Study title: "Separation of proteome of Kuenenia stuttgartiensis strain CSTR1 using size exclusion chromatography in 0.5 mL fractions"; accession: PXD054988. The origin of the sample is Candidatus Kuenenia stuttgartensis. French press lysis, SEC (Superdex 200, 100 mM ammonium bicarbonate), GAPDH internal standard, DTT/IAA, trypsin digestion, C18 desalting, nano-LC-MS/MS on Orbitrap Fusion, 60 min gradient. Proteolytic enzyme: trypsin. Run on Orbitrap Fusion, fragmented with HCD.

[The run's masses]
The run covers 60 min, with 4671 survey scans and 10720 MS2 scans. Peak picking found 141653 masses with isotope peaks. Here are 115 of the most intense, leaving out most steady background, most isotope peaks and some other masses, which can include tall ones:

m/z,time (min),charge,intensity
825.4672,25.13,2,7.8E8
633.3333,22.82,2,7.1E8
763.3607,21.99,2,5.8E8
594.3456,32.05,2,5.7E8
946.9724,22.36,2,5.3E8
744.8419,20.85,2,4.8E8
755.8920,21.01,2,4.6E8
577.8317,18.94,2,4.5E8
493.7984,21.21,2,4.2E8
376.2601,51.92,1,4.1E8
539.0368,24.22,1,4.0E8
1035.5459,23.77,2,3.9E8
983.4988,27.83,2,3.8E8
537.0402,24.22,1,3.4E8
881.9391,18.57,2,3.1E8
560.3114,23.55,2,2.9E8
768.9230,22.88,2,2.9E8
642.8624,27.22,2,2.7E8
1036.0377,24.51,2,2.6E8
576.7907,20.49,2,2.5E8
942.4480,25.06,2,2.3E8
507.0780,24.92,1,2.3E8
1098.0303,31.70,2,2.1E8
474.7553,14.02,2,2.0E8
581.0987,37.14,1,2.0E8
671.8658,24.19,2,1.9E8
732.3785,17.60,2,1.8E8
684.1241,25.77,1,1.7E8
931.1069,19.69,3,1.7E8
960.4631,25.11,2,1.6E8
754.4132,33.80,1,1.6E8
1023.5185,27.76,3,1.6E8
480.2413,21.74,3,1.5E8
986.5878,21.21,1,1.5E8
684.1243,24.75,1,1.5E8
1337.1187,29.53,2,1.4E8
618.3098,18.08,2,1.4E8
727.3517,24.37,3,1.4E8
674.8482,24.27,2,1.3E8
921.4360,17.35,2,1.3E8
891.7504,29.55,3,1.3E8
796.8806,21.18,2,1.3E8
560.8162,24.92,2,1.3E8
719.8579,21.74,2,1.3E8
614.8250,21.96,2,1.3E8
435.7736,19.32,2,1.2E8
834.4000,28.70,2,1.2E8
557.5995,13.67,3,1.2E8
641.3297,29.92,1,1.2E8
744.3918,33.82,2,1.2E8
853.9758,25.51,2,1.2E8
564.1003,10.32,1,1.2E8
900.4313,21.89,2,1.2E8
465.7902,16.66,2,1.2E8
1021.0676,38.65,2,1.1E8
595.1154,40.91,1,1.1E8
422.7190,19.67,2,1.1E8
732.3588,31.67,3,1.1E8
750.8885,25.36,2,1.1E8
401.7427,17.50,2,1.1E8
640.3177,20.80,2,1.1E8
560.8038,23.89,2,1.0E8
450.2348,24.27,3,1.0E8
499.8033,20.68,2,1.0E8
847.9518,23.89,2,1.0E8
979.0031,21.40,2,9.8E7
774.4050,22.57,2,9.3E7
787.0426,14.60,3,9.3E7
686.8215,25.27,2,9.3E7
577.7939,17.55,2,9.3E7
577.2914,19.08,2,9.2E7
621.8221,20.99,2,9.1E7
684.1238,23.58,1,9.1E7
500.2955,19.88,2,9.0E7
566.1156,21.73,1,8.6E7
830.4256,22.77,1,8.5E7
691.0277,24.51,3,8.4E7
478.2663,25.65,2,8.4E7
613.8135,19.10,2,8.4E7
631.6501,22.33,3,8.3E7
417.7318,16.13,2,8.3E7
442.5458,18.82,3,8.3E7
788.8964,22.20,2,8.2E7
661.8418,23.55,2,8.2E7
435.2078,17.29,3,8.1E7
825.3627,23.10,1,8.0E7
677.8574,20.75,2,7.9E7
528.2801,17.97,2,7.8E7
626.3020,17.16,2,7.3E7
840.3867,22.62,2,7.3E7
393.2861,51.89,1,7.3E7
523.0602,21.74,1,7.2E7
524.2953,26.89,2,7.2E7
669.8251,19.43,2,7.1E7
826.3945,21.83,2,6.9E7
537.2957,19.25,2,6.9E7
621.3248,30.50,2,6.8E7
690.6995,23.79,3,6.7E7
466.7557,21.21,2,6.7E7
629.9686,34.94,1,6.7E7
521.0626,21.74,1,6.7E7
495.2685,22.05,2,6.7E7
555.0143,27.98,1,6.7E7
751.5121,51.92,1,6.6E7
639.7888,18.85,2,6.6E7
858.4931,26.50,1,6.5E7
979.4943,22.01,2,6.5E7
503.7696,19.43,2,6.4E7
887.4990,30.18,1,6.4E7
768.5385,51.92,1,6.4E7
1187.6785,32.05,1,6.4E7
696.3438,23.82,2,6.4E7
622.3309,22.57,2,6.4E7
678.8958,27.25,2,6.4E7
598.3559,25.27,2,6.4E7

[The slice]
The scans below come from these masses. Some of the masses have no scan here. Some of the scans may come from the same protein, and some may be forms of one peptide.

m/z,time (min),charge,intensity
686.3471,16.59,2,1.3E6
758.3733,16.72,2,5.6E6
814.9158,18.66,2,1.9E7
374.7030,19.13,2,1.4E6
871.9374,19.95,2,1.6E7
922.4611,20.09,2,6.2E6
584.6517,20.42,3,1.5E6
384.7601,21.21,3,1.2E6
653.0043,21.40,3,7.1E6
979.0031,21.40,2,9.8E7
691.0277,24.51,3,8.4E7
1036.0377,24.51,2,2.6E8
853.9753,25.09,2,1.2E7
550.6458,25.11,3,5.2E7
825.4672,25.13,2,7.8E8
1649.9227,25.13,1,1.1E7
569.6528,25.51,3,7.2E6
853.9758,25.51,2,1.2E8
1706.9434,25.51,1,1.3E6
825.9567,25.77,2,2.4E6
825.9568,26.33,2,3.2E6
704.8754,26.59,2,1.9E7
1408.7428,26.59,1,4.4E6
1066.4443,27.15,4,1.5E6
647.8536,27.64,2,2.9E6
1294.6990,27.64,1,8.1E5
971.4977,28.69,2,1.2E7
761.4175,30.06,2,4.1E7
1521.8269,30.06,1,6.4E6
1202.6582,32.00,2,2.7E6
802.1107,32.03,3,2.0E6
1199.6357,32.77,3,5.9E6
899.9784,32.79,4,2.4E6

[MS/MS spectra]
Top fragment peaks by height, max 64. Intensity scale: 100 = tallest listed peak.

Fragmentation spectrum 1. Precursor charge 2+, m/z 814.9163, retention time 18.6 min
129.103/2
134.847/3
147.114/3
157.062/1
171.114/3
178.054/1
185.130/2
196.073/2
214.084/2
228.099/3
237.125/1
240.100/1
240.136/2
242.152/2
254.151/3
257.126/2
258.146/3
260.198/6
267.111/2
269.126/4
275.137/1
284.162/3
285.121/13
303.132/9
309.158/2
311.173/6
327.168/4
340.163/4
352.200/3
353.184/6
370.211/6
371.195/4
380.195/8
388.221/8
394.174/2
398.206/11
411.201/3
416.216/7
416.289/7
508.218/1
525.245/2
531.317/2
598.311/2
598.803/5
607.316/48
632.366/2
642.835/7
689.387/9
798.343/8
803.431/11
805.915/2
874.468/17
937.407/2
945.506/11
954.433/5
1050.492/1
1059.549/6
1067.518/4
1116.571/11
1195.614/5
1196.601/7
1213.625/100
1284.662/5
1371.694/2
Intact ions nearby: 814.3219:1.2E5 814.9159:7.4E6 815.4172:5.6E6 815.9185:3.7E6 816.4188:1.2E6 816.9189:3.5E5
Top hit: LGSSAPGNAANGTDGVLK
Certainty: 99%
Competing matches: none in contention
Marked peaks:
y1: 147.114
y2: 260.198
y4: 416.289
y5: 531.317
y6: 632.366
y7: 689.387
y8: 803.431
y9: 874.468
y10: 945.506
y11: 1059.549
y12: 1116.571
y13: 1213.625
y13(2+): 607.316
y14: 1284.662
y14(2+): 642.835
y15: 1371.694
b2: 171.114
b3: 258.146
b5: 416.216
y1-H2O: 129.103
y13-H2O: 1195.614
y13-NH3: 1196.601
y13-H2O(2+): 598.311
y13-NH3(2+): 598.803
b3-H2O: 240.136
b4-H2O: 327.168
b5-H2O: 398.206
a5: 388.221
p-H2O(2+): 805.915
internal-NAA: 257.126
internal-PGN: 269.126
internal-GSSA: 303.132
internal-APGN: 340.163
internal-PGNAA: 411.201
internal-PGNAAN: 525.245

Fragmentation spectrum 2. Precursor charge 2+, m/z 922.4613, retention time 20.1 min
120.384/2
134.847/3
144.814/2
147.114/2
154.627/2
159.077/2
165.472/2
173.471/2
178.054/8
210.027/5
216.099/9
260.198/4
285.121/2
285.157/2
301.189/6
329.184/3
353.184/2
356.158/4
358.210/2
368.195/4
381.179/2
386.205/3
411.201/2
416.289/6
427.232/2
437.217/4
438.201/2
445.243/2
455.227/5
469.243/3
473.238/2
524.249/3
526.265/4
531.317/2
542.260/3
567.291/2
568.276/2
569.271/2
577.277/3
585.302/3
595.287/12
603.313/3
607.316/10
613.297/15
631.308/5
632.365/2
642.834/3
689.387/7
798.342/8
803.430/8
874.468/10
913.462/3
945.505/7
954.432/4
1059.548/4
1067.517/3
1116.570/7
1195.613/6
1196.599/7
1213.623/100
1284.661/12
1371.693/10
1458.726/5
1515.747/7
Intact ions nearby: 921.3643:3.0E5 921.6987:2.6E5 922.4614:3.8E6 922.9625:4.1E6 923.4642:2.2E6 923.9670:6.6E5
Against scan 1, the neutral mass is about 215.09 Da heavier. The peaks in common include scan 1's y10, y11, y12, y13, y13(2+), y14, y14(2+) and y15. Moved by the same mass: scan 1's b2 to 386.205 (b5 here), b3 to 473.238 (b6 here), b5 to 631.308 (b8 here).
Top hit: TGGLGSSAPGNAANGTDGVLK
Certainty: 99%
Competing matches: none in contention
Marked peaks:
y1: 147.114
y2: 260.198
y4: 416.289
y5: 531.317
y6: 632.365
y7: 689.387
y8: 803.430
y9: 874.468
y10: 945.505
y11: 1059.548
y12: 1116.570
y13: 1213.623
y13(2+): 607.316
y14: 1284.661
y14(2+): 642.834
y15: 1371.693
y16: 1458.726
y17: 1515.747
b2: 159.077
b3: 216.099
b4: 329.184
b5: 386.205
b6: 473.238
b8: 631.308
y13-H2O: 1195.613
y13-NH3: 1196.599
b5-H2O: 368.195
b6-H2O: 455.227
b7-H2O: 542.260
b8-H2O: 613.297
a4: 301.189
a5: 358.210
a6: 445.243
a8: 603.313
p-H2O(2+): 913.462
internal-GGLG: 285.157
internal-PGNAA: 411.201

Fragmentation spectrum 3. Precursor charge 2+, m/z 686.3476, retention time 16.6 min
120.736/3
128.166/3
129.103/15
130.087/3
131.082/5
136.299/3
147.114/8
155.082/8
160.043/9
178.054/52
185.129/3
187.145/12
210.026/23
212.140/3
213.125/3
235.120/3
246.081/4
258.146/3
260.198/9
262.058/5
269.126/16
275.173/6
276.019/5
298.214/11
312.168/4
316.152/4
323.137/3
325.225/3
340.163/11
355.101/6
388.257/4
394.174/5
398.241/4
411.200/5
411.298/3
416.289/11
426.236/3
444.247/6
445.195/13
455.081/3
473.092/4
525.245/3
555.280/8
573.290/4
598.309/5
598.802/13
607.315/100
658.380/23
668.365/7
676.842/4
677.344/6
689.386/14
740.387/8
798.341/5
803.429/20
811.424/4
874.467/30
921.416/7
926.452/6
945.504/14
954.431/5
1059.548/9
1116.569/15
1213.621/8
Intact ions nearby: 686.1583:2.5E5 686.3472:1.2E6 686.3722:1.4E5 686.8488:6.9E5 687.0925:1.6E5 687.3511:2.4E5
Compared with scan 1, this peptide measures about 257.14 Da lighter. The peaks in common include that scan's y7, y8, y9, y10, y11, y12, y13 and y13(2+).
Top hit: SAPGNAANGTDGVLK
Certainty: 99%
Competing matches: none in contention
Marked peaks:
y1: 147.114
y2: 260.198
y4: 416.289
y7: 689.386
y8: 803.429
y9: 874.467
y10: 945.504
y11: 1059.548
y12: 1116.569
y13: 1213.621
y13(2+): 607.315
y1-H2O: 129.103
y1-NH3: 130.087
y13-H2O(2+): 598.309
y13-NH3(2+): 598.802
a2: 131.082
p-H2O(2+): 677.344
internal-PG: 155.082
internal-PGN: 269.126
internal-APGN: 340.163
internal-PGNAA: 411.200
internal-PGNAAN: 525.245

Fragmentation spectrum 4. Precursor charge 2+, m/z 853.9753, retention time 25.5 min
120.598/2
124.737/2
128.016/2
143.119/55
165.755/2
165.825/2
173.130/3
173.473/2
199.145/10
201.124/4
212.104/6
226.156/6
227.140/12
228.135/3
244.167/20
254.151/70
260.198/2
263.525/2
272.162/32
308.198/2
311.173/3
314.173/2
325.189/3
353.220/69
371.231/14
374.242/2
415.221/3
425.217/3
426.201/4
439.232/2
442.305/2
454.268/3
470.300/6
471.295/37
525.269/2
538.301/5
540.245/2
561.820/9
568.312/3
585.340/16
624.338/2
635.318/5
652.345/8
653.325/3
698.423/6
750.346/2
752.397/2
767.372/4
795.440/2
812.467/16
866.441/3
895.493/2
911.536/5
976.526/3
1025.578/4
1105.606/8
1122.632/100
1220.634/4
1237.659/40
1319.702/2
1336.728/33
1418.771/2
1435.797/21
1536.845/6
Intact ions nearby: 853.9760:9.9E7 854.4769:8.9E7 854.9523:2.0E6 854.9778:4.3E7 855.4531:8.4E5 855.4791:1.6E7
Top hit: (+57.02)-ITVVDPNVNLNPNLK
Certainty: 85%
Competing matches: none in contention
Marked peaks:
y2: 260.198
y3: 374.242
y4: 471.295
y5: 585.340
y6: 698.423
y7: 812.467
y8: 911.536
y9: 1025.578
y10(2+): 561.820
y11: 1237.659
y12: 1336.728
y13: 1435.797
y14: 1536.845
b2: 272.162
b3: 371.231
b4: 470.300
b8: 895.493
y4-NH3: 454.268
y5-NH3: 568.312
y7-NH3: 795.440
y11-NH3: 1220.634
y12-NH3: 1319.702
y13-NH3: 1418.771
b2-H2O: 254.151
b3-H2O: 353.220
a1: 143.119
a2: 244.167
a4: 442.305
internal-TV-CO: 173.130
internal-VV: 199.145
internal-TV: 201.124
internal-PN: 212.104
internal-NL: 228.135
internal-PNV: 311.173
internal-VVD: 314.173
internal-LNP: 325.189
internal-TVVD: 415.221
internal-PNVN: 425.217
internal-VDPN: 426.201
internal-NLNP: 439.232
internal-PNVNL: 538.301
internal-PNVNLN: 652.345

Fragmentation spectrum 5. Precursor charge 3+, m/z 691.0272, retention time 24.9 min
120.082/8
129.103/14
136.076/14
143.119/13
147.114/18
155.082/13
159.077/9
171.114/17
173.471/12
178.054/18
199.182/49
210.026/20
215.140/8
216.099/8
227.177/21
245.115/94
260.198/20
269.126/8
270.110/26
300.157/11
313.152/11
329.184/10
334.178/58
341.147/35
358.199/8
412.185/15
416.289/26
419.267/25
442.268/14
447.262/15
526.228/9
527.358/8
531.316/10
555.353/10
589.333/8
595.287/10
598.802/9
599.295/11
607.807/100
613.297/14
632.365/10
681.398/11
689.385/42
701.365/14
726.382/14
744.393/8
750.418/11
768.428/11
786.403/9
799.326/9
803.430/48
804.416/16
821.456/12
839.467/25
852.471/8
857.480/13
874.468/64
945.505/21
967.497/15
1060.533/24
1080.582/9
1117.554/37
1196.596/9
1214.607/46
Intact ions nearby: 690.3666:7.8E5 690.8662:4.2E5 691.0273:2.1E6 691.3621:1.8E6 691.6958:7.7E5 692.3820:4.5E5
Relative to scan 2, this peptide measures about 227.15 Da heavier. Recurring here: scan 2's y2, y4, y5, y6, y7, y8, y9 and y10.
Top hit: LITGGLGSSAPGN(+0.98)AANGTDGVLK
Certainty: 99%
Competing matches: none in contention
Marked peaks:
y1: 147.114
y2: 260.198
y4: 416.289
y5: 531.316
y6: 632.365
y7: 689.385
y8: 803.430
y9: 874.468
y10: 945.505
y11: 1060.533
y12: 1117.554
y13: 1214.607
y13(2+): 607.807
b2: 227.177
b5: 442.268
b6: 555.353
b10: 857.480
y1-H2O: 129.103
y8-NH3: 786.403
y13-H2O: 1196.596
y13-H2O(2+): 598.802
y13-NH3(2+): 599.295
b8-H2O: 681.398
b9-H2O: 768.428
b10-H2O: 839.467
a2: 199.182
a6: 527.358
internal-GL-CO: 143.119
internal-PG: 155.082
internal-TG: 159.077
internal-GL: 171.114
internal-IT: 215.140
internal-TGG: 216.099
internal-PGN(+0.98): 270.110
internal-SAPG: 313.152
internal-ITGG: 329.184
internal-APGN(+0.98): 341.147
internal-PGN(+0.98)AA: 412.185
internal-PGN(+0.98)AAN: 526.228

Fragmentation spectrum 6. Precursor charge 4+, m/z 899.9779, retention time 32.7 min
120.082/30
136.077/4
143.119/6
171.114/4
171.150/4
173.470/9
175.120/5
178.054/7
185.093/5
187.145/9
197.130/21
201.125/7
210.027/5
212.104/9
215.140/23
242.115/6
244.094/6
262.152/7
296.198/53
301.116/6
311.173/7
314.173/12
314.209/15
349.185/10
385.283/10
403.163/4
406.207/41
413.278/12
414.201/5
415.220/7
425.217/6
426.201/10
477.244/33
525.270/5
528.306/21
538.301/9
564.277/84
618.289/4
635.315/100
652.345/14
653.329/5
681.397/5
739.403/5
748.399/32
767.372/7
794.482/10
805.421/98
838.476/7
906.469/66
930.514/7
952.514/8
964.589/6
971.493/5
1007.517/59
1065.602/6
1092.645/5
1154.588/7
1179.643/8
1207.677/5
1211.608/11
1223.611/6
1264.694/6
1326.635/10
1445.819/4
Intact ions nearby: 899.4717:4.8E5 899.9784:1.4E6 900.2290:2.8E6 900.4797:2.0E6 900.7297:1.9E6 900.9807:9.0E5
Top hit: ITVVDPNVNLNPNLKEVIGLQDGFTTGLASAGSSR
Certainty: 99%
Competing matches: none in contention
Marked peaks:
y1: 175.120
y2: 262.152
y3: 349.185
y4: 406.207
y5: 477.244
y6: 564.277
y7: 635.315
y8: 748.399
y9: 805.421
y10: 906.469
y11: 1007.517
y12: 1154.588
y13: 1211.608
y14: 1326.635
b2: 215.140
b3: 314.209
b4: 413.278
b5: 528.306
b7: 739.403
b8: 838.476
b9: 952.514
b10: 1065.602
b11: 1179.643
b17(2+): 930.514
y7-NH3: 618.289
b2-H2O: 197.130
b3-H2O: 296.198
a2: 187.145
a4: 385.283
internal-IG-CO: 143.119
internal-IG: 171.114
internal-TV: 201.125
internal-PN: 212.104
internal-QD: 244.094
internal-QDG: 301.116
internal-PNV: 311.173
internal-VVD: 314.173
internal-GLQD: 414.201
internal-TVVD: 415.220
internal-PNVN: 425.217
internal-VDPN: 426.201
internal-PNVNL: 538.301
internal-PNVNLN: 652.345
internal-PNLKEV: 681.397
F immonium: 120.082

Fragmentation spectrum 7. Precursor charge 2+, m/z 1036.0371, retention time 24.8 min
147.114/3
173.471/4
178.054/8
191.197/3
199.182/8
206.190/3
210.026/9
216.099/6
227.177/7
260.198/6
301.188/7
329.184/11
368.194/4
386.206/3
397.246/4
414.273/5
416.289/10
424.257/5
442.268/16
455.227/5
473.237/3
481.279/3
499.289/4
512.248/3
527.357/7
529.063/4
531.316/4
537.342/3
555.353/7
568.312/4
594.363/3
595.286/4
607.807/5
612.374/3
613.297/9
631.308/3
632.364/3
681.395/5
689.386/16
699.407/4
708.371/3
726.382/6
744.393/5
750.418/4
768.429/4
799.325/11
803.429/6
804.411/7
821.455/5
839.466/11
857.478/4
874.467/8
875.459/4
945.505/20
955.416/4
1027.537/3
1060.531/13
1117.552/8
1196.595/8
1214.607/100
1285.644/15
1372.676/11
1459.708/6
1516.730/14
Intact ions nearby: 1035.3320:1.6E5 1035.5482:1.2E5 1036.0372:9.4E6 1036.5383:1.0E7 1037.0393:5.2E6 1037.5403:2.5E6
The same neutral mass as scan 5, in a different charge state and at about the same time. Recurring here: that scan's y7, y8, y9, y10, y11, y12, y13 and y13(2+).
Top hit: LITGGLGSSAPGN(+0.98)AANGTDGVLK
Certainty: 95%
Competing matches: none in contention
Marked peaks:
y1: 147.114
y2: 260.198
y4: 416.289
y5: 531.316
y6: 632.364
y7: 689.386
y8: 803.429
y9: 874.467
y10: 945.505
y11: 1060.531
y12: 1117.552
y13: 1214.607
y13(2+): 607.807
y14: 1285.644
y15: 1372.676
y16: 1459.708
y17: 1516.730
b2: 227.177
b5: 442.268
b6: 555.353
b7: 612.374
b8: 699.407
b10: 857.478
y13-H2O: 1196.595
b5-H2O: 424.257
b6-H2O: 537.342
b7-H2O: 594.363
b8-H2O: 681.395
b9-H2O: 768.429
b10-H2O: 839.466
a2: 199.182
a5: 414.273
a6: 527.357
p-NH3(2+): 1027.537
internal-TGG: 216.099
internal-ITGG: 329.184

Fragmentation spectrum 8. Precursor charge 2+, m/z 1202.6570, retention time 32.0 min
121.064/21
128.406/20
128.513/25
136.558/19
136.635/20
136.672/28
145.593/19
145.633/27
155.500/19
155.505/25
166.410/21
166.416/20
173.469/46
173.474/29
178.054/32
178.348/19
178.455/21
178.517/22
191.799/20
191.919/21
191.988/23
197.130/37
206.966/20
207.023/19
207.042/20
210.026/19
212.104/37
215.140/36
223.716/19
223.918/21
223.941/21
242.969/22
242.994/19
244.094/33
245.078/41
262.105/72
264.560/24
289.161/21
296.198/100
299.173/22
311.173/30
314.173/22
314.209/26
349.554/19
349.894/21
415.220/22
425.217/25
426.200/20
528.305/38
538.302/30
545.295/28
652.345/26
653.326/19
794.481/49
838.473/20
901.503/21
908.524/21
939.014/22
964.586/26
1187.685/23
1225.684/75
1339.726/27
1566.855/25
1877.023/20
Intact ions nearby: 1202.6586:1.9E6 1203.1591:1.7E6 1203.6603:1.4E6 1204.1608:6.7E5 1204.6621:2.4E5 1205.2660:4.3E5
Against scan 6, the neutral mass is about 1192.58 Da lighter. The peaks in common include that scan's b2, b3, b5 and b8.
Top hit: ITVVDPNVNLNPNLKEVIGLQD
Certainty: 90%
Competing matches: none in contention
Marked peaks:
y2: 262.105
y5: 545.295
y8: 901.503
y11: 1225.684
y12: 1339.726
y14: 1566.855
y17: 1877.023
y17(2+): 939.014
b2: 215.140
b3: 314.209
b5: 528.305
b8: 838.473
y2-H2O: 244.094
y2-NH3: 245.078
b2-H2O: 197.130
b3-H2O: 296.198
internal-GLQ: 299.173
internal-PNV: 311.173
internal-VVD: 314.173
internal-TVVD: 415.220
internal-PNVN: 425.217
internal-VDPN: 426.200
internal-PNVNL: 538.302
internal-PNVNLN: 652.345

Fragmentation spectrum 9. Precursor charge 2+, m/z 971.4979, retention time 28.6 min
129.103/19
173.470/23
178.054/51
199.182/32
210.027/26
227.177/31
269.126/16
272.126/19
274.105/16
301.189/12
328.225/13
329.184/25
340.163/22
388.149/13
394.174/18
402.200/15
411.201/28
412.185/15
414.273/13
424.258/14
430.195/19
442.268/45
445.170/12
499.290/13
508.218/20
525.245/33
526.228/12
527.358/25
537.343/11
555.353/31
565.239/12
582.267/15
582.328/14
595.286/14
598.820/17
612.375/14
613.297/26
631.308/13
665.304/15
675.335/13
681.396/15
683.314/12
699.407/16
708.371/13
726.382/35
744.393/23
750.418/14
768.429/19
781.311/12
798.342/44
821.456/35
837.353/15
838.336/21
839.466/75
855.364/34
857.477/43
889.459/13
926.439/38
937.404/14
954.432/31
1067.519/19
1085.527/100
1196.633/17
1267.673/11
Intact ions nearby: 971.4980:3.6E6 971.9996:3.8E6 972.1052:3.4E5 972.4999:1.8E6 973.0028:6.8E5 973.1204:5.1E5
Relative to scan 7, the neutral mass is about 129.08 Da lighter. Recurring here: scan 7's b2, b5, b6, b7, b8 and b10. Shifted by that mass: that scan's y13 to 1085.527 (y12 here).
Top hit: LITGGLGSSAPGNAANGTDGVL
Certainty: 90%
Competing matches: none in contention
Marked peaks:
y7: 675.335
y12: 1085.527
b2: 227.177
b3: 328.225
b5: 442.268
b6: 555.353
b7: 612.375
b8: 699.407
b10: 857.477
b14: 1196.633
b15: 1267.673
y12-H2O: 1067.519
b5-H2O: 424.258
b6-H2O: 537.343
b8-H2O: 681.396
b9-H2O: 768.429
b10-H2O: 839.466
a2: 199.182
a5: 414.273
a6: 527.358
internal-PGN: 269.126
internal-DGV: 272.126
internal-GTD: 274.105
internal-ITGG: 329.184
internal-APGN: 340.163
internal-NGTD: 388.149
internal-PGNAA: 411.201
internal-PGNAAN: 525.245

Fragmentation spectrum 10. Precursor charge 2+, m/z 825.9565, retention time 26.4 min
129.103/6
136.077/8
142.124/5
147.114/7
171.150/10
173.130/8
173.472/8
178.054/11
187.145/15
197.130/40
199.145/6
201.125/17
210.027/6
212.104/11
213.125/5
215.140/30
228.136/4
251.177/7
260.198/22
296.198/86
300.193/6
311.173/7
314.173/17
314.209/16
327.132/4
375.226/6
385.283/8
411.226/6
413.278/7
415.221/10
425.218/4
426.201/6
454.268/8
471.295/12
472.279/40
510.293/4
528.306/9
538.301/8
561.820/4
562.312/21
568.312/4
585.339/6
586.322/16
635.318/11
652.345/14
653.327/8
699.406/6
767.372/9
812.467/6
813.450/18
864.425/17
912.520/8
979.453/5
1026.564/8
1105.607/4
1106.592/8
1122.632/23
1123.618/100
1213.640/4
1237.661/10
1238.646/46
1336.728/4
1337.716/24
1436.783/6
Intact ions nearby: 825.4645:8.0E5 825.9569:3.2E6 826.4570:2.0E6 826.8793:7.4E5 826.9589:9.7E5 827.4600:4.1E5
Against scan 8, this peptide measures about 753.40 Da lighter. Recurring here: scan 8's b2, b3 and b5. Shifted by that mass, divided by the ion's charge: scan 8's y11 to 472.279 (y4 here), y12 to 586.322 (y5 here), y14 to 813.450 (y7 here), y17 to 1123.618 (y10 here), y17(2+) to 562.312 (y10(2+) here).
Top hit: ITVVDPNVNLNPN(+0.98)LK
Certainty: 98%
Competing matches: none in contention
Marked peaks:
y1: 147.114
y2: 260.198
y3: 375.226
y4: 472.279
y5: 586.322
y6: 699.406
y7: 813.450
y8: 912.520
y9: 1026.564
y10: 1123.618
y10(2+): 562.312
y11: 1238.646
y12: 1337.716
y13: 1436.783
b2: 215.140
b3: 314.209
b4: 413.278
b5: 528.306
y1-H2O: 129.103
y4-H2O: 454.268
y10-NH3: 1106.592
b2-H2O: 197.130
b3-H2O: 296.198
b5-H2O: 510.293
a2: 187.145
a4: 385.283
internal-VV-CO: 171.150
internal-TV-CO: 173.130
internal-VV: 199.145
internal-TV: 201.125
internal-PN: 212.104
internal-NL: 228.136
internal-TVV: 300.193
internal-PNV: 311.173
internal-VVD: 314.173
internal-DPN: 327.132
internal-VVDP: 411.226
internal-TVVD: 415.221
internal-PNVN: 425.218
internal-VDPN: 426.201
internal-PNVNL: 538.301
internal-PNVNLN: 652.345

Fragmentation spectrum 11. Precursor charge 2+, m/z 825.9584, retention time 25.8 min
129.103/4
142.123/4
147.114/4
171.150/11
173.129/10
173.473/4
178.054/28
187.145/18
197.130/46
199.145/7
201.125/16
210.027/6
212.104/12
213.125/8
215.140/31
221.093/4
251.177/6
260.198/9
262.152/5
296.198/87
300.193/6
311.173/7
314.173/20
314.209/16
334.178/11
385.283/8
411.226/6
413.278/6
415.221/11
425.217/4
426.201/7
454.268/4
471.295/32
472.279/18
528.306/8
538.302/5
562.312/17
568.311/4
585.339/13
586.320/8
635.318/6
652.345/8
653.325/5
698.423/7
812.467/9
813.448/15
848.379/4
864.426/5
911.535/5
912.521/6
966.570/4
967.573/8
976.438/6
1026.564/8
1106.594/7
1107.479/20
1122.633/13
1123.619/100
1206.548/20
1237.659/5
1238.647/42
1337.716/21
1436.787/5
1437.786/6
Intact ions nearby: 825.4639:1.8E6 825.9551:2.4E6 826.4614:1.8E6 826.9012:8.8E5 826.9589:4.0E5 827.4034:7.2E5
Same precursor as scan 10. A modification may sit on another residue here, which would move the fragments between the two sites. Shared peaks include scan 10's y7, y8, y9, y10, y10(2+), y11, y12 and y13.
Top hit: ITVVDPNVN(+0.98)LNPNLK
Certainty: 80%
Competing matches: ITVVDPN(+0.98)VNLNPNLK, 20%
The site of the modification is ambiguous.
Marked peaks (first sequence):
y1: 147.114
y2: 260.198
y4: 471.295
y5: 585.339
y6: 698.423
y7: 813.448
y8: 912.521
y9: 1026.564
y10: 1123.619
y10(2+): 562.312
y11: 1238.647
y12: 1337.716
y13: 1436.787
b2: 215.140
b3: 314.209
b4: 413.278
b5: 528.306
y1-H2O: 129.103
y4-NH3: 454.268
y5-NH3: 568.311
y10-NH3: 1106.594
b2-H2O: 197.130
b3-H2O: 296.198
a2: 187.145
a4: 385.283
internal-VV-CO: 171.150
internal-TV-CO: 173.129
internal-VV: 199.145
internal-TV: 201.125
internal-PN: 212.104
internal-TVV: 300.193
internal-PNV: 311.173
internal-VVD: 314.173
internal-VVDP: 411.226
internal-TVVD: 415.221
internal-VDPN: 426.201
internal-PNVN(+0.98)LN: 653.325
y13 M+1: 1437.786

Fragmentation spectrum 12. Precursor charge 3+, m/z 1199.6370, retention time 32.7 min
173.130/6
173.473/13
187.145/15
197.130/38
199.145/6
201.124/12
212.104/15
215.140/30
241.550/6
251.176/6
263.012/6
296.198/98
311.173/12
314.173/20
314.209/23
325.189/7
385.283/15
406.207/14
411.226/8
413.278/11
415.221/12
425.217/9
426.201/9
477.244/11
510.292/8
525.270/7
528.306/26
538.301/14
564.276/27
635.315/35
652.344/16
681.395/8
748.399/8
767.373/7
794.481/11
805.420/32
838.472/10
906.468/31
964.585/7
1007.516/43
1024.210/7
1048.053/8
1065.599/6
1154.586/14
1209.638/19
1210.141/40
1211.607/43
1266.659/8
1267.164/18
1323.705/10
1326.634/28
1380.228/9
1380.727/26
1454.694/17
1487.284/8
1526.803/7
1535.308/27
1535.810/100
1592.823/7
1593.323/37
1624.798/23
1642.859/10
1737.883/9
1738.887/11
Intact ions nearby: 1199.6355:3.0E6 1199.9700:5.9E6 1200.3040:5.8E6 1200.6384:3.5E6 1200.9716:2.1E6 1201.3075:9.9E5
Same neutral mass as scan 6, in a different charge state and at about the same time. The peaks in common include scan 6's y7, y8, y9, y10, y11, y12, y13 and y14.
Top hit: ITVVDPNVNLNPNLKEVIGLQDGFTTGLASAGSSR
Certainty: 99%
Competing matches: none in contention
Marked peaks:
y4: 406.207
y5: 477.244
y6: 564.276
y7: 635.315
y8: 748.399
y9: 805.420
y10: 906.468
y11: 1007.516
y12: 1154.586
y13: 1211.607
y14: 1326.634
y15: 1454.694
y17: 1624.798
y18: 1737.883
y24(2+): 1209.638
y25(2+): 1266.659
y27(2+): 1380.228
y30(2+): 1535.308
y31(2+): 1592.823
b2: 215.140
b3: 314.209
b4: 413.278
b5: 528.306
b8: 838.472
b10: 1065.599
y30-NH3(2+): 1526.803
b2-H2O: 197.130
b3-H2O: 296.198
b5-H2O: 510.292
a2: 187.145
a4: 385.283
internal-TV-CO: 173.130
internal-VV: 199.145
internal-TV: 201.124
internal-PN: 212.104
internal-PNV: 311.173
internal-VVD: 314.173
internal-LNP: 325.189
internal-VVDP: 411.226
internal-TVVD: 415.221
internal-PNVN: 425.217
internal-VDPN: 426.201
internal-PNVNL: 538.301
internal-PNVNLN: 652.344
internal-PNLKEV: 681.395
y24(2+) M+1: 1210.141
y25(2+) M+1: 1267.164
y27(2+) M+1: 1380.727
y18 M+1: 1738.887

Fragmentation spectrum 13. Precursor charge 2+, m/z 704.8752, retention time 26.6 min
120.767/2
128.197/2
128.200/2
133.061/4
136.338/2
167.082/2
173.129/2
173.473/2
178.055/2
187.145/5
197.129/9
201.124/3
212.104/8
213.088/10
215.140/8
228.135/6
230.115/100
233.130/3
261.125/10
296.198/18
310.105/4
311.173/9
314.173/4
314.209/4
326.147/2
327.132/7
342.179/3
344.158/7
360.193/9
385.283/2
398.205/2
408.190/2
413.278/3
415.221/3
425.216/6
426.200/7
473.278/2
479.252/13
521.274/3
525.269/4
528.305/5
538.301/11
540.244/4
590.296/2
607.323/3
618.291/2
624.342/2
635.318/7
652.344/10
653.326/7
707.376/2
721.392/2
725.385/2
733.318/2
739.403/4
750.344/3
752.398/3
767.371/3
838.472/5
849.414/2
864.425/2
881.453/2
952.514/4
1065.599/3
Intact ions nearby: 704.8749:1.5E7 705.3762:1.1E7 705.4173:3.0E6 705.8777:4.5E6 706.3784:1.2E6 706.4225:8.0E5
Compared with scan 8, the neutral mass is about 995.56 Da lighter. The peaks in common include scan 8's b2, b3, b5 and b8. Shifted by that mass: that scan's y11 to 230.115 (y2 here), y12 to 344.158 (y3 here), y17 to 881.453 (y8 here).
Top hit: ITVVDPNVNLNPN
Certainty: 99%
Competing matches: none in contention
Marked peaks:
y1: 133.061
y2: 230.115
y3: 344.158
y8: 881.453
b2: 215.140
b3: 314.209
b4: 413.278
b5: 528.305
b7: 739.403
b8: 838.472
b9: 952.514
b10: 1065.599
y2-H2O: 212.104
y2-NH3: 213.088
y3-H2O: 326.147
y3-NH3: 327.132
y6-NH3: 653.326
y7-NH3: 767.371
y8-NH3: 864.425
b2-H2O: 197.129
b3-H2O: 296.198
b7-H2O: 721.392
a2: 187.145
a4: 385.283
internal-TV-CO: 173.129
internal-TV: 201.124
internal-NL: 228.135
internal-PNV: 311.173
internal-VVD: 314.173
internal-NLN: 342.179
internal-TVVD: 415.221
internal-PNVN: 425.216
internal-VDPN: 426.200
internal-PNVNL: 538.301
internal-PNVNLN: 652.344

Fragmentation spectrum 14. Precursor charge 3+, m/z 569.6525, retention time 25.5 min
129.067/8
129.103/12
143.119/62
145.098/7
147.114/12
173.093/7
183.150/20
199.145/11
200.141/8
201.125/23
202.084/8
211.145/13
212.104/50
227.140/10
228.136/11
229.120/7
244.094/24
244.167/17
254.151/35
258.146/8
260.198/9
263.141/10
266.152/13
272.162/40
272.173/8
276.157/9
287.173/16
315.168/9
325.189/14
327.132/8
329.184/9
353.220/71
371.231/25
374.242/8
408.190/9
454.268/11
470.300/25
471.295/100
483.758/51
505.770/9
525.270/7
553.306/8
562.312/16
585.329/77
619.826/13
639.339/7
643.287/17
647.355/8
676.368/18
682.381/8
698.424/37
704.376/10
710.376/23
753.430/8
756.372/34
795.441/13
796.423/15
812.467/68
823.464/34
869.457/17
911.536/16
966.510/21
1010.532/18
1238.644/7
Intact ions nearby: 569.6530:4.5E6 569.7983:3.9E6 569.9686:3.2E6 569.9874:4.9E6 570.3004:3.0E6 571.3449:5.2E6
The same neutral mass as scan 4, in a different charge state and at about the same time. Recurring here: that scan's b3, b4, y2, y3, y4, y6, y7 and y8.
Top hit: (+57.02)-ITVVDPNVNLNPNLK
Certainty: 75%
Competing matches: none in contention
Marked peaks:
y1: 147.114
y2: 260.198
y3: 374.242
y4: 471.295
y6: 698.424
y7: 812.467
y8: 911.536
b2: 272.162
b3: 371.231
b4: 470.300
b5: 585.329
b6: 682.381
b7: 796.423
y1-H2O: 129.103
y4-NH3: 454.268
y7-NH3: 795.441
y10-NH3(2+): 553.306
b2-H2O: 254.151
b3-H2O: 353.220
a1: 143.119
a2: 244.167
internal-VV: 199.145
internal-NL-CO: 200.141
internal-TV: 201.125
internal-PN: 212.104
internal-NL: 228.136
internal-LNP: 325.189
internal-DPN: 327.132

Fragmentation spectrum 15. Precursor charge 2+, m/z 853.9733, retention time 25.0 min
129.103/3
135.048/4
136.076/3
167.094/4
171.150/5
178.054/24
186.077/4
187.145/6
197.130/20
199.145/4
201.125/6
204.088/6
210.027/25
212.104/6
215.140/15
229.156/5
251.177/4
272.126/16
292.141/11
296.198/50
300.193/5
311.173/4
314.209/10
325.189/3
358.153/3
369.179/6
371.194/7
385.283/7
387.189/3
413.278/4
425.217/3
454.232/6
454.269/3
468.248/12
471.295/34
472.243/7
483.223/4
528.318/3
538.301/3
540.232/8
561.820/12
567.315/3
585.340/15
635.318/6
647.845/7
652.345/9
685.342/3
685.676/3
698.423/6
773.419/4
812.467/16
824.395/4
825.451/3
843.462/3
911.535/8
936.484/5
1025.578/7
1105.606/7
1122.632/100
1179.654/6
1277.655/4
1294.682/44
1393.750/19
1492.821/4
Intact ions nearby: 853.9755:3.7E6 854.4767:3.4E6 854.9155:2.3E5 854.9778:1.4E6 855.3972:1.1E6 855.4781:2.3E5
The same precursor as scan 4. A modification may sit on another residue here, which would move the fragments between the two sites. The peaks in common include that scan's y4, y5, y6, y7, y8, y9 and y10(2+).
Top hit: ITVVD(+57.02)PNVNLNPNLK
Certainty: 75%
Competing matches: none in contention
Marked peaks:
y4: 471.295
y5: 585.340
y6: 698.423
y7: 812.467
y8: 911.535
y9: 1025.578
y10(2+): 561.820
y11: 1294.682
y11(2+): 647.845
y12: 1393.750
y13: 1492.821
b2: 215.140
b3: 314.209
b4: 413.278
y1-H2O: 129.103
y4-NH3: 454.269
y11-NH3: 1277.655
b2-H2O: 197.130
b3-H2O: 296.198
b5-H2O: 567.315
a2: 187.145
a4: 385.283
internal-VV-CO: 171.150
internal-VV: 199.145
internal-TV: 201.125
internal-PN: 212.104
internal-VD(+57.02): 272.126
internal-TVV: 300.193
internal-PNV: 311.173
internal-LNP: 325.189
internal-VD(+57.02)P: 369.179
internal-VVD(+57.02): 371.194
internal-PNVN: 425.217
internal-VVD(+57.02)P: 468.248
internal-TVVD(+57.02): 472.243
internal-VD(+57.02)PN: 483.223
internal-PNVNL: 538.301
internal-PNVNLN: 652.345

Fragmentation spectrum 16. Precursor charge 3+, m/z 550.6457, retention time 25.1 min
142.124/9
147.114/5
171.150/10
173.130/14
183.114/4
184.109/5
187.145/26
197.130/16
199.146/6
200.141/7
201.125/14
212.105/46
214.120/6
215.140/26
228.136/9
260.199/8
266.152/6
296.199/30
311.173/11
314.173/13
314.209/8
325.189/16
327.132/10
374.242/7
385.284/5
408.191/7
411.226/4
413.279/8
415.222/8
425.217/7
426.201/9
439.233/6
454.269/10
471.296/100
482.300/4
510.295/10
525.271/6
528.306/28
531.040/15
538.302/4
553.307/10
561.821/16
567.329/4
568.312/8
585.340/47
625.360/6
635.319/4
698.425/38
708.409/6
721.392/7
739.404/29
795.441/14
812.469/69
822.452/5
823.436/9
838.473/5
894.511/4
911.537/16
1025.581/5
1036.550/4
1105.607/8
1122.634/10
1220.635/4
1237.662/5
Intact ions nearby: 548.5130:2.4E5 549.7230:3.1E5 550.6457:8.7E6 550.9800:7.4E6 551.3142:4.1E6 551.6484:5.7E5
Against scan 4, this peptide measures about 57.02 Da lighter. Recurring here: scan 4's y4, y5, y6, y7, y8, y9, y10(2+) and y11. Shifted by that mass: that scan's b2 to 215.140, b3 to 314.209, b4 to 413.279, b8 to 838.473.
Top hit: ITVVDPNVNLNPNLK
Certainty: 99%
Competing matches: none in contention
Marked peaks:
y1: 147.114
y2: 260.199
y3: 374.242
y4: 471.296
y5: 585.340
y6: 698.425
y7: 812.469
y8: 911.537
y9: 1025.581
y10: 1122.634
y10(2+): 561.821
y11: 1237.662
b2: 215.140
b3: 314.209
b4: 413.279
b5: 528.306
b6: 625.360
b7: 739.404
b8: 838.473
y4-NH3: 454.269
y5-NH3: 568.312
y7-NH3: 795.441
y8-NH3: 894.511
y10-NH3: 1105.607
y10-NH3(2+): 553.307
y11-NH3: 1220.635
b2-H2O: 197.130
b3-H2O: 296.199
b5-H2O: 510.295
b7-H2O: 721.392
a2: 187.145
a4: 385.284
internal-VV-CO: 171.150
internal-TV-CO: 173.130
internal-TV-H2O: 183.114
internal-PN-CO: 184.109
internal-VV: 199.146
internal-NL-CO: 200.141
internal-TV: 201.125
internal-PN: 212.105
internal-NV: 214.120
internal-NL: 228.136
internal-PNV: 311.173
internal-VVD: 314.173
internal-LNP: 325.189
internal-DPN: 327.132
internal-VVDP: 411.226
internal-TVVD: 415.222
internal-PNVN: 425.217
internal-VDPN: 426.201
internal-NLNP: 439.233
internal-PNVNL: 538.302

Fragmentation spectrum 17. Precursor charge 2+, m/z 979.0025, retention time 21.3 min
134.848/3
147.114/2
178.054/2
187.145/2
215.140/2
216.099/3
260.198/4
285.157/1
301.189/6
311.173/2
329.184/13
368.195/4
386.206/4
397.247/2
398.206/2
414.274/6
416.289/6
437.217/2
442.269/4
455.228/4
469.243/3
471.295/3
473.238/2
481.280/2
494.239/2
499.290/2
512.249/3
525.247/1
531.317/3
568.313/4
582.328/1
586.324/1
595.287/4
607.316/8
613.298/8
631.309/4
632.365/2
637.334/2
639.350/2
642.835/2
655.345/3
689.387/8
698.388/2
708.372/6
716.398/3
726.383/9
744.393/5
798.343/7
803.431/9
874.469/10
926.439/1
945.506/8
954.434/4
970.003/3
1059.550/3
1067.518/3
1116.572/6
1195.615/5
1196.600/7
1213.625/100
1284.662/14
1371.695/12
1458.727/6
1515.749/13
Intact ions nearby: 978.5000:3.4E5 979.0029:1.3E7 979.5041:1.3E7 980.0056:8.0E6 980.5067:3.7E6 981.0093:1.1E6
Against scan 2, this peptide measures about 113.08 Da heavier. The peaks in common include scan 2's y12, y13, y13(2+), y14, y14(2+), y15, y16 and y17. Shifted by that mass: that scan's b3 to 329.184 (b4 here), b4 to 442.269 (b5 here), b5 to 499.290 (b6 here), b6 to 586.324 (b7 here), b8 to 744.393 (b9 here).
Top hit: ITGGLGSSAPGNAANGTDGVLK
Certainty: 99%
Competing matches: none in contention
Marked peaks:
y1: 147.114
y2: 260.198
y4: 416.289
y5: 531.317
y6: 632.365
y7: 689.387
y8: 803.431
y9: 874.469
y10: 945.506
y11: 1059.550
y12: 1116.572
y13: 1213.625
y13(2+): 607.316
y14: 1284.662
y14(2+): 642.835
y15: 1371.695
y16: 1458.727
y17: 1515.749
b2: 215.140
b4: 329.184
b5: 442.269
b6: 499.290
b7: 586.324
b9: 744.393
y13-H2O: 1195.615
y13-NH3: 1196.600
b4-H2O: 311.173
b6-H2O: 481.280
b7-H2O: 568.313
b8-H2O: 655.345
b9-H2O: 726.383
a2: 187.145
a4: 301.189
a5: 414.274
a6: 471.295
a9: 716.398
p-H2O(2+): 970.003
internal-TGG: 216.099
internal-GGLG: 285.157
internal-PGNAAN: 525.247

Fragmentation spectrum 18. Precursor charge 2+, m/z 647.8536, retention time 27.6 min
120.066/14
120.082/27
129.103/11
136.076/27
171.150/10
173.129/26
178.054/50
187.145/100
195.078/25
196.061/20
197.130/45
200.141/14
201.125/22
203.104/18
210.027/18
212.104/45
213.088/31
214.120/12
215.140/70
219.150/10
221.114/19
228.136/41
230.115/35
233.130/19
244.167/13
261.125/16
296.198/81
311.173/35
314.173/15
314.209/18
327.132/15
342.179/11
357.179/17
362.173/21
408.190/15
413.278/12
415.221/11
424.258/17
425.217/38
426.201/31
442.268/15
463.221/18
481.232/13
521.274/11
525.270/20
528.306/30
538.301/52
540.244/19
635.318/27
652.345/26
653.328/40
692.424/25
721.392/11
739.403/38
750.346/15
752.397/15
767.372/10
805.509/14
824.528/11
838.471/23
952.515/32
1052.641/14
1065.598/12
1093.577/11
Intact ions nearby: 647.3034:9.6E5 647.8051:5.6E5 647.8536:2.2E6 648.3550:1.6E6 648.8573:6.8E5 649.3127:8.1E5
Against scan 13, the neutral mass is about 114.04 Da lighter. The peaks in common include scan 13's b2, b3, b4, b5, b7, b8, b9 and b10. Moved by the same mass: scan 13's y3 to 230.115 (y2 here).
Top hit: ITVVDPNVNLNP
Certainty: 99%
Competing matches: none in contention
Marked peaks:
y2: 230.115
b2: 215.140
b3: 314.209
b4: 413.278
b5: 528.306
b7: 739.403
b8: 838.471
b9: 952.515
b10: 1065.598
y2-H2O: 212.104
y2-NH3: 213.088
y6-NH3: 653.328
b2-H2O: 197.130
b3-H2O: 296.198
b7-H2O: 721.392
a2: 187.145
internal-PNV: 311.173
internal-VVD: 314.173
internal-DPN: 327.132
internal-NLN: 342.179
internal-TVVD: 415.221
internal-PNVN: 425.217
internal-VDPN: 426.201
internal-PNVNL: 538.301
internal-PNVNLN: 652.345

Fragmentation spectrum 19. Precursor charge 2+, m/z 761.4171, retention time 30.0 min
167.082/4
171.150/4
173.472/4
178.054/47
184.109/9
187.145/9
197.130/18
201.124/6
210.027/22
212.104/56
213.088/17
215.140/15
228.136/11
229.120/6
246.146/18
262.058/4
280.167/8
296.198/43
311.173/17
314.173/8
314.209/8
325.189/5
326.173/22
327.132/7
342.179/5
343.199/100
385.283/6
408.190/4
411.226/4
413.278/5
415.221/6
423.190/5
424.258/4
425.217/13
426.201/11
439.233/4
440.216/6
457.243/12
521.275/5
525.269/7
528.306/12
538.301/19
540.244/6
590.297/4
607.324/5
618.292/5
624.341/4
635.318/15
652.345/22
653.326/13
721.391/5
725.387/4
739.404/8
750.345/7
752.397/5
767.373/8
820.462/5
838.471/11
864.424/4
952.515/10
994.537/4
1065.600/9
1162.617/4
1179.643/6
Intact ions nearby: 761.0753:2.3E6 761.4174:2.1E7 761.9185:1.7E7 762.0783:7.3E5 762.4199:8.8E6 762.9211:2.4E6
Relative to scan 13, this peptide measures about 113.08 Da heavier. Shared peaks include scan 13's b2, b3, b4, b5, b7, b8, b9 and b10. Shifted by that mass: scan 13's y1 to 246.146 (y2 here), y2 to 343.199 (y3 here), y3 to 457.243 (y4 here), y8 to 994.537 (y9 here).
Top hit: ITVVDPNVNLNPNL
Certainty: 99%
Competing matches: none in contention
Marked peaks:
y2: 246.146
y3: 343.199
y4: 457.243
y9: 994.537
b2: 215.140
b3: 314.209
b4: 413.278
b5: 528.306
b7: 739.404
b8: 838.471
b9: 952.515
b10: 1065.600
b11: 1179.643
y2-H2O: 228.136
y2-NH3: 229.120
y3-H2O: 325.189
y3-NH3: 326.173
y4-H2O: 439.233
y4-NH3: 440.216
b2-H2O: 197.130
b3-H2O: 296.198
b7-H2O: 721.391
b8-H2O: 820.462
b11-NH3: 1162.617
a2: 187.145
a4: 385.283
internal-PN-CO: 184.109
internal-TV: 201.124
internal-PN: 212.104
internal-DP: 213.088
internal-PNV: 311.173
internal-VVD: 314.173
internal-DPN: 327.132
internal-NLN: 342.179
internal-VVDP: 411.226
internal-TVVD: 415.221
internal-PNVN: 425.217
internal-VDPN: 426.201
internal-PNVNL: 538.301
internal-PNVNLN: 652.345

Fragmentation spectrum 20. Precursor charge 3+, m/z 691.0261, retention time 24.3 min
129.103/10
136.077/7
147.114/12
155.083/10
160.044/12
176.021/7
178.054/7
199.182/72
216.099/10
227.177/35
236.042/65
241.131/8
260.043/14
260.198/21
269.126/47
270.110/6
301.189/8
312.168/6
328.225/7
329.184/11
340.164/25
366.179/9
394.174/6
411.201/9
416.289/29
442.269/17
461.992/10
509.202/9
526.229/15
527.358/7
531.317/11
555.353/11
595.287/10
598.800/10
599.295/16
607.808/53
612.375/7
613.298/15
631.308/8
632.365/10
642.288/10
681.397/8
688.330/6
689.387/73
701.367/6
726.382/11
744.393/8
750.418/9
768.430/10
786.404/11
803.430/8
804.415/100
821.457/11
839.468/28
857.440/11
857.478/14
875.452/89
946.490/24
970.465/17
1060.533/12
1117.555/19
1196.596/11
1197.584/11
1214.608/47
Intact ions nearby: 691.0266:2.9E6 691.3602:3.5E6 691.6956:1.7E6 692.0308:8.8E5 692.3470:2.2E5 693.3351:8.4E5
Same neutral mass as scan 7, in a different charge state. A modification may sit on another residue here, which would move the fragments between the two sites. The peaks in common include scan 7's y4, y5, y6, y7, y11, y12, y13 and y13(2+).
Top hit: LITGGLGSSAPGNAAN(+0.98)GTDGVLK
Certainty: 99%
Competing matches: none in contention
Marked peaks:
y1: 147.114
y2: 260.198
y4: 416.289
y5: 531.317
y6: 632.365
y7: 689.387
y8: 804.415
y9: 875.452
y10: 946.490
y11: 1060.533
y12: 1117.555
y13: 1214.608
y13(2+): 607.808
b2: 227.177
b3: 328.225
b5: 442.269
b6: 555.353
b7: 612.375
b10: 857.478
y1-H2O: 129.103
y8-H2O: 786.404
y9-H2O: 857.440
y13-H2O: 1196.596
y13-NH3: 1197.584
y13-H2O(2+): 598.800
y13-NH3(2+): 599.295
b8-H2O: 681.397
b9-H2O: 768.430
b10-H2O: 839.468
a2: 199.182
a6: 527.358
internal-PG: 155.083
internal-TGG: 216.099
internal-PGN: 269.126
internal-ITGG: 329.184
internal-APGN: 340.164
internal-PGNAA: 411.201
internal-PGNAAN(+0.98): 526.229

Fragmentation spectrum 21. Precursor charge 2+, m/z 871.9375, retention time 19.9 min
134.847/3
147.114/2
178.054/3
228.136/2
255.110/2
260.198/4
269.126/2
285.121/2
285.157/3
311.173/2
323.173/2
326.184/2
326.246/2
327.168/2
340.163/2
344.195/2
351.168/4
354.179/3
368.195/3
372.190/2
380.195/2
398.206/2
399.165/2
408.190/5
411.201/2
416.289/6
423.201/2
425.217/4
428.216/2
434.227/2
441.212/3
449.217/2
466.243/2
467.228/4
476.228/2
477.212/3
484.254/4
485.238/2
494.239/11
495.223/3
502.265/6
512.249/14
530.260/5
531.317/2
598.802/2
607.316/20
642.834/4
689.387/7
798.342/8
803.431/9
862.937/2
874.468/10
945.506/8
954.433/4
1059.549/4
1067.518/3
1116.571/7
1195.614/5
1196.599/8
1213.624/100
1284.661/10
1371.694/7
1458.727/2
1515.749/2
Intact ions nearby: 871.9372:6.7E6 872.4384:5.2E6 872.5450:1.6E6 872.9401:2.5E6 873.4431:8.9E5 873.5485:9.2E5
Compared with scan 2, this peptide measures about 101.05 Da lighter. Recurring here: that scan's y12, y13, y13(2+), y14, y14(2+), y15, y16 and y17. Moved by the same mass: scan 2's b4 to 228.136 (b3 here), b5 to 285.157 (b4 here), b6 to 372.190 (b5 here), b8 to 530.260 (b7 here).
Top hit: GGLGSSAPGNAANGTDGVLK
Certainty: 99%
Competing matches: none in contention
Marked peaks:
y1: 147.114
y2: 260.198
y4: 416.289
y5: 531.317
y7: 689.387
y8: 803.431
y9: 874.468
y10: 945.506
y11: 1059.549
y12: 1116.571
y13: 1213.624
y13(2+): 607.316
y14: 1284.661
y14(2+): 642.834
y15: 1371.694
y16: 1458.727
y17: 1515.749
b3: 228.136
b4: 285.157
b5: 372.190
b7: 530.260
y13-H2O: 1195.614
y13-NH3: 1196.599
y13-NH3(2+): 598.802
b5-H2O: 354.179
b6-H2O: 441.212
b7-H2O: 512.249
a5: 344.195
a7: 502.265
p-H2O(2+): 862.937
internal-PGN: 269.126
internal-APGN: 340.163
internal-PGNAA: 411.201

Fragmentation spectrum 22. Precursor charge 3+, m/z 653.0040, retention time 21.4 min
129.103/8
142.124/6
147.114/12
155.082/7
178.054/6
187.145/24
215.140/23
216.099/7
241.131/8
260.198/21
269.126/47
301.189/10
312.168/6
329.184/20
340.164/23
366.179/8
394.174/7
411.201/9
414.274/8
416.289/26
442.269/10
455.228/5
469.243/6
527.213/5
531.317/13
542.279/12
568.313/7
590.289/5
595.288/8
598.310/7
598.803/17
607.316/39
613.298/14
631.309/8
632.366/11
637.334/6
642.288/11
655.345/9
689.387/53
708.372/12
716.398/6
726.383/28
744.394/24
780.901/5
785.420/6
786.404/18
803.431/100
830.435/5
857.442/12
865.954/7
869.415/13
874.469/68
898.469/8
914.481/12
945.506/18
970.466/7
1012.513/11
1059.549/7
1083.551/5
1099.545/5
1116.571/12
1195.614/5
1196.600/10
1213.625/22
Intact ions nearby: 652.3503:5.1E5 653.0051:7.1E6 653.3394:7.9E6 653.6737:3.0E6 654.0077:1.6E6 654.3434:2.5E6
The same neutral mass as scan 17, at another charge and at about the same time. The peaks in common include scan 17's y7, y8, y9, y10, y11, y12, y13 and y13(2+).
Top hit: ITGGLGSSAPGNAANGTDGVLK
Certainty: 99%
Competing matches: none in contention
Marked peaks:
y1: 147.114
y2: 260.198
y4: 416.289
y5: 531.317
y6: 632.366
y7: 689.387
y8: 803.431
y9: 874.469
y10: 945.506
y11: 1059.549
y12: 1116.571
y13: 1213.625
y13(2+): 607.316
b2: 215.140
b4: 329.184
b5: 442.269
b9: 744.394
b11: 898.469
b12: 1012.513
b13: 1083.551
y1-H2O: 129.103
y8-H2O: 785.420
y8-NH3: 786.404
y9-NH3: 857.442
y12-NH3: 1099.545
y13-H2O: 1195.614
y13-NH3: 1196.600
y13-H2O(2+): 598.310
y13-NH3(2+): 598.803
b7-H2O: 568.313
b8-H2O: 655.345
b9-H2O: 726.383
a2: 187.145
a4: 301.189
a5: 414.274
a9: 716.398
internal-PG: 155.082
internal-TGG: 216.099
internal-PGN: 269.126
internal-APGN: 340.164
internal-PGNAA: 411.201

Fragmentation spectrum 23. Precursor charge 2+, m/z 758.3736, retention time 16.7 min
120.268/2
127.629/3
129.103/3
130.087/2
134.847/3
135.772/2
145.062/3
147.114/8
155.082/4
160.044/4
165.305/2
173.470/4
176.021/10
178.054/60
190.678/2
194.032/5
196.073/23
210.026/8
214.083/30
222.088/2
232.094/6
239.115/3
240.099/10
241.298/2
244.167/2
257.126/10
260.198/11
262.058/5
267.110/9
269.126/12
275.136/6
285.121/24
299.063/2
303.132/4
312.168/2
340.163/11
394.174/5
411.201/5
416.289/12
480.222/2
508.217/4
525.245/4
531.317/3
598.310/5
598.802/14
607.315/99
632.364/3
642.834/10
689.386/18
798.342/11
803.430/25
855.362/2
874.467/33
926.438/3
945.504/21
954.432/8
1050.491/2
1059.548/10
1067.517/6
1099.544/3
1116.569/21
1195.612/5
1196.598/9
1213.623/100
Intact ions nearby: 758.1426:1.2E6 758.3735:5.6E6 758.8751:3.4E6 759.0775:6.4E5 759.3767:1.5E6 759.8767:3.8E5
Against scan 1, the neutral mass is about 113.09 Da lighter. Shared peaks include that scan's y8, y9, y10, y11, y12, y13, y13(2+) and y14(2+). Shifted by that mass: scan 1's b3 to 145.062 (b2 here), b5 to 303.132 (b4 here).
Top hit: GSSAPGNAANGTDGVLK
Certainty: 99%
Competing matches: none in contention
Marked peaks:
y1: 147.114
y2: 260.198
y4: 416.289
y5: 531.317
y6: 632.364
y7: 689.386
y8: 803.430
y9: 874.467
y10: 945.504
y11: 1059.548
y12: 1116.569
y13: 1213.623
y13(2+): 607.315
y14(2+): 642.834
b2: 145.062
b3: 232.094
b4: 303.132
y1-H2O: 129.103
y1-NH3: 130.087
y12-NH3: 1099.544
y13-H2O: 1195.612
y13-NH3: 1196.598
y13-H2O(2+): 598.310
y13-NH3(2+): 598.802
b3-H2O: 214.083
b4-H2O: 285.121
a4: 275.136
internal-PG: 155.082
internal-NAA: 257.126
internal-PGN: 269.126
internal-APGN: 340.163
internal-PGNAA: 411.201
internal-PGNAAN: 525.245

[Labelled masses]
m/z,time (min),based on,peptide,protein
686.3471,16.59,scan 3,SAPGNAANGTDGVLK,S-layer protein (A0A6G7GLF5)
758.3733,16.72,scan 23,GSSAPGNAANGTDGVLK,S-layer protein (A0A6G7GLF5)
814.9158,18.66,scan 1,LGSSAPGNAANGTDGVLK,S-layer protein (A0A6G7GLF5)
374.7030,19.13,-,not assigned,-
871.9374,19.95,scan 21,GGLGSSAPGNAANGTDGVLK,S-layer protein (A0A6G7GLF5)
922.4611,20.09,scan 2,TGGLGSSAPGNAANGTDGVLK,S-layer protein (A0A6G7GLF5)
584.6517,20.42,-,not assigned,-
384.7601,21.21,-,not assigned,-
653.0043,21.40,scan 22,ITGGLGSSAPGNAANGTDGVLK,S-layer protein (A0A6G7GLF5)
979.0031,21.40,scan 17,ITGGLGSSAPGNAANGTDGVLK,S-layer protein (A0A6G7GLF5)
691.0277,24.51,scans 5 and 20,LITGGLGSSAPGN(+0.98)AANGTDGVLK,S-layer protein (A0A6G7GLF5)
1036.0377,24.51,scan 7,LITGGLGSSAPGN(+0.98)AANGTDGVLK,S-layer protein (A0A6G7GLF5)
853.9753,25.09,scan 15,ITVVD(+57.02)PNVNLNPNLK (uncertain),"S-layer protein (A0A6G7GLF5), if the peptide is right"
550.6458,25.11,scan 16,ITVVDPNVNLNPNLK,S-layer protein (A0A6G7GLF5)
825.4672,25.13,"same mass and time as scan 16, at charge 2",ITVVDPNVNLNPNLK,S-layer protein (A0A6G7GLF5)
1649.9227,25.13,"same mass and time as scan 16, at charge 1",ITVVDPNVNLNPNLK,S-layer protein (A0A6G7GLF5)
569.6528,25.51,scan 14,(+57.02)-ITVVDPNVNLNPNLK (uncertain),"S-layer protein (A0A6G7GLF5), if the peptide is right"
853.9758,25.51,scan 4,(+57.02)-ITVVDPNVNLNPNLK,S-layer protein (A0A6G7GLF5)
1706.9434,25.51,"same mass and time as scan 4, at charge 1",(+57.02)-ITVVDPNVNLNPNLK,S-layer protein (A0A6G7GLF5)
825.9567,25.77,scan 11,ITVVDPNVN(+0.98)LNPNLK (site uncertain),S-layer protein (A0A6G7GLF5)
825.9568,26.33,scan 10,ITVVDPNVNLNPN(+0.98)LK,S-layer protein (A0A6G7GLF5)
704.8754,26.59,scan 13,ITVVDPNVNLNPN,S-layer protein (A0A6G7GLF5)
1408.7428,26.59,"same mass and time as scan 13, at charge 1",ITVVDPNVNLNPN,S-layer protein (A0A6G7GLF5)
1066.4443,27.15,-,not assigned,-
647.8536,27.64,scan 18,ITVVDPNVNLNP,S-layer protein (A0A6G7GLF5)
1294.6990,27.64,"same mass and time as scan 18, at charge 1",ITVVDPNVNLNP,S-layer protein (A0A6G7GLF5)
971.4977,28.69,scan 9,LITGGLGSSAPGNAANGTDGVL,S-layer protein (A0A6G7GLF5)
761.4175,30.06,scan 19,ITVVDPNVNLNPNL,S-layer protein (A0A6G7GLF5)
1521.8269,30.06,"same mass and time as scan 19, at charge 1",ITVVDPNVNLNPNL,S-layer protein (A0A6G7GLF5)
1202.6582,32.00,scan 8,ITVVDPNVNLNPNLKEVIGLQD,S-layer protein (A0A6G7GLF5)
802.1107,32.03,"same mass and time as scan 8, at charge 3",ITVVDPNVNLNPNLKEVIGLQD,S-layer protein (A0A6G7GLF5)
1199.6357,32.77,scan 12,ITVVDPNVNLNPNLKEVIGLQDGFTTGLASAGSSR,S-layer protein (A0A6G7GLF5)
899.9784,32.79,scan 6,ITVVDPNVNLNPNLKEVIGLQDGFTTGLASAGSSR,S-layer protein (A0A6G7GLF5)

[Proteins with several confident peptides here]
- Scans 1, 2, 3, 4, 5, 6, 7, 8, 9, 10, 11, 12, 13, 16, 17, 18, 19, 20, 21, 22 and 23: 14 peptides of S-layer protein (KsCSTR_09970, A0A6G7GLF5, Kuenenia stuttgartiensis). These scans cover residues 139-161 and 219-253 of its 1563 residues. Scans 14 and 15 may belong here too.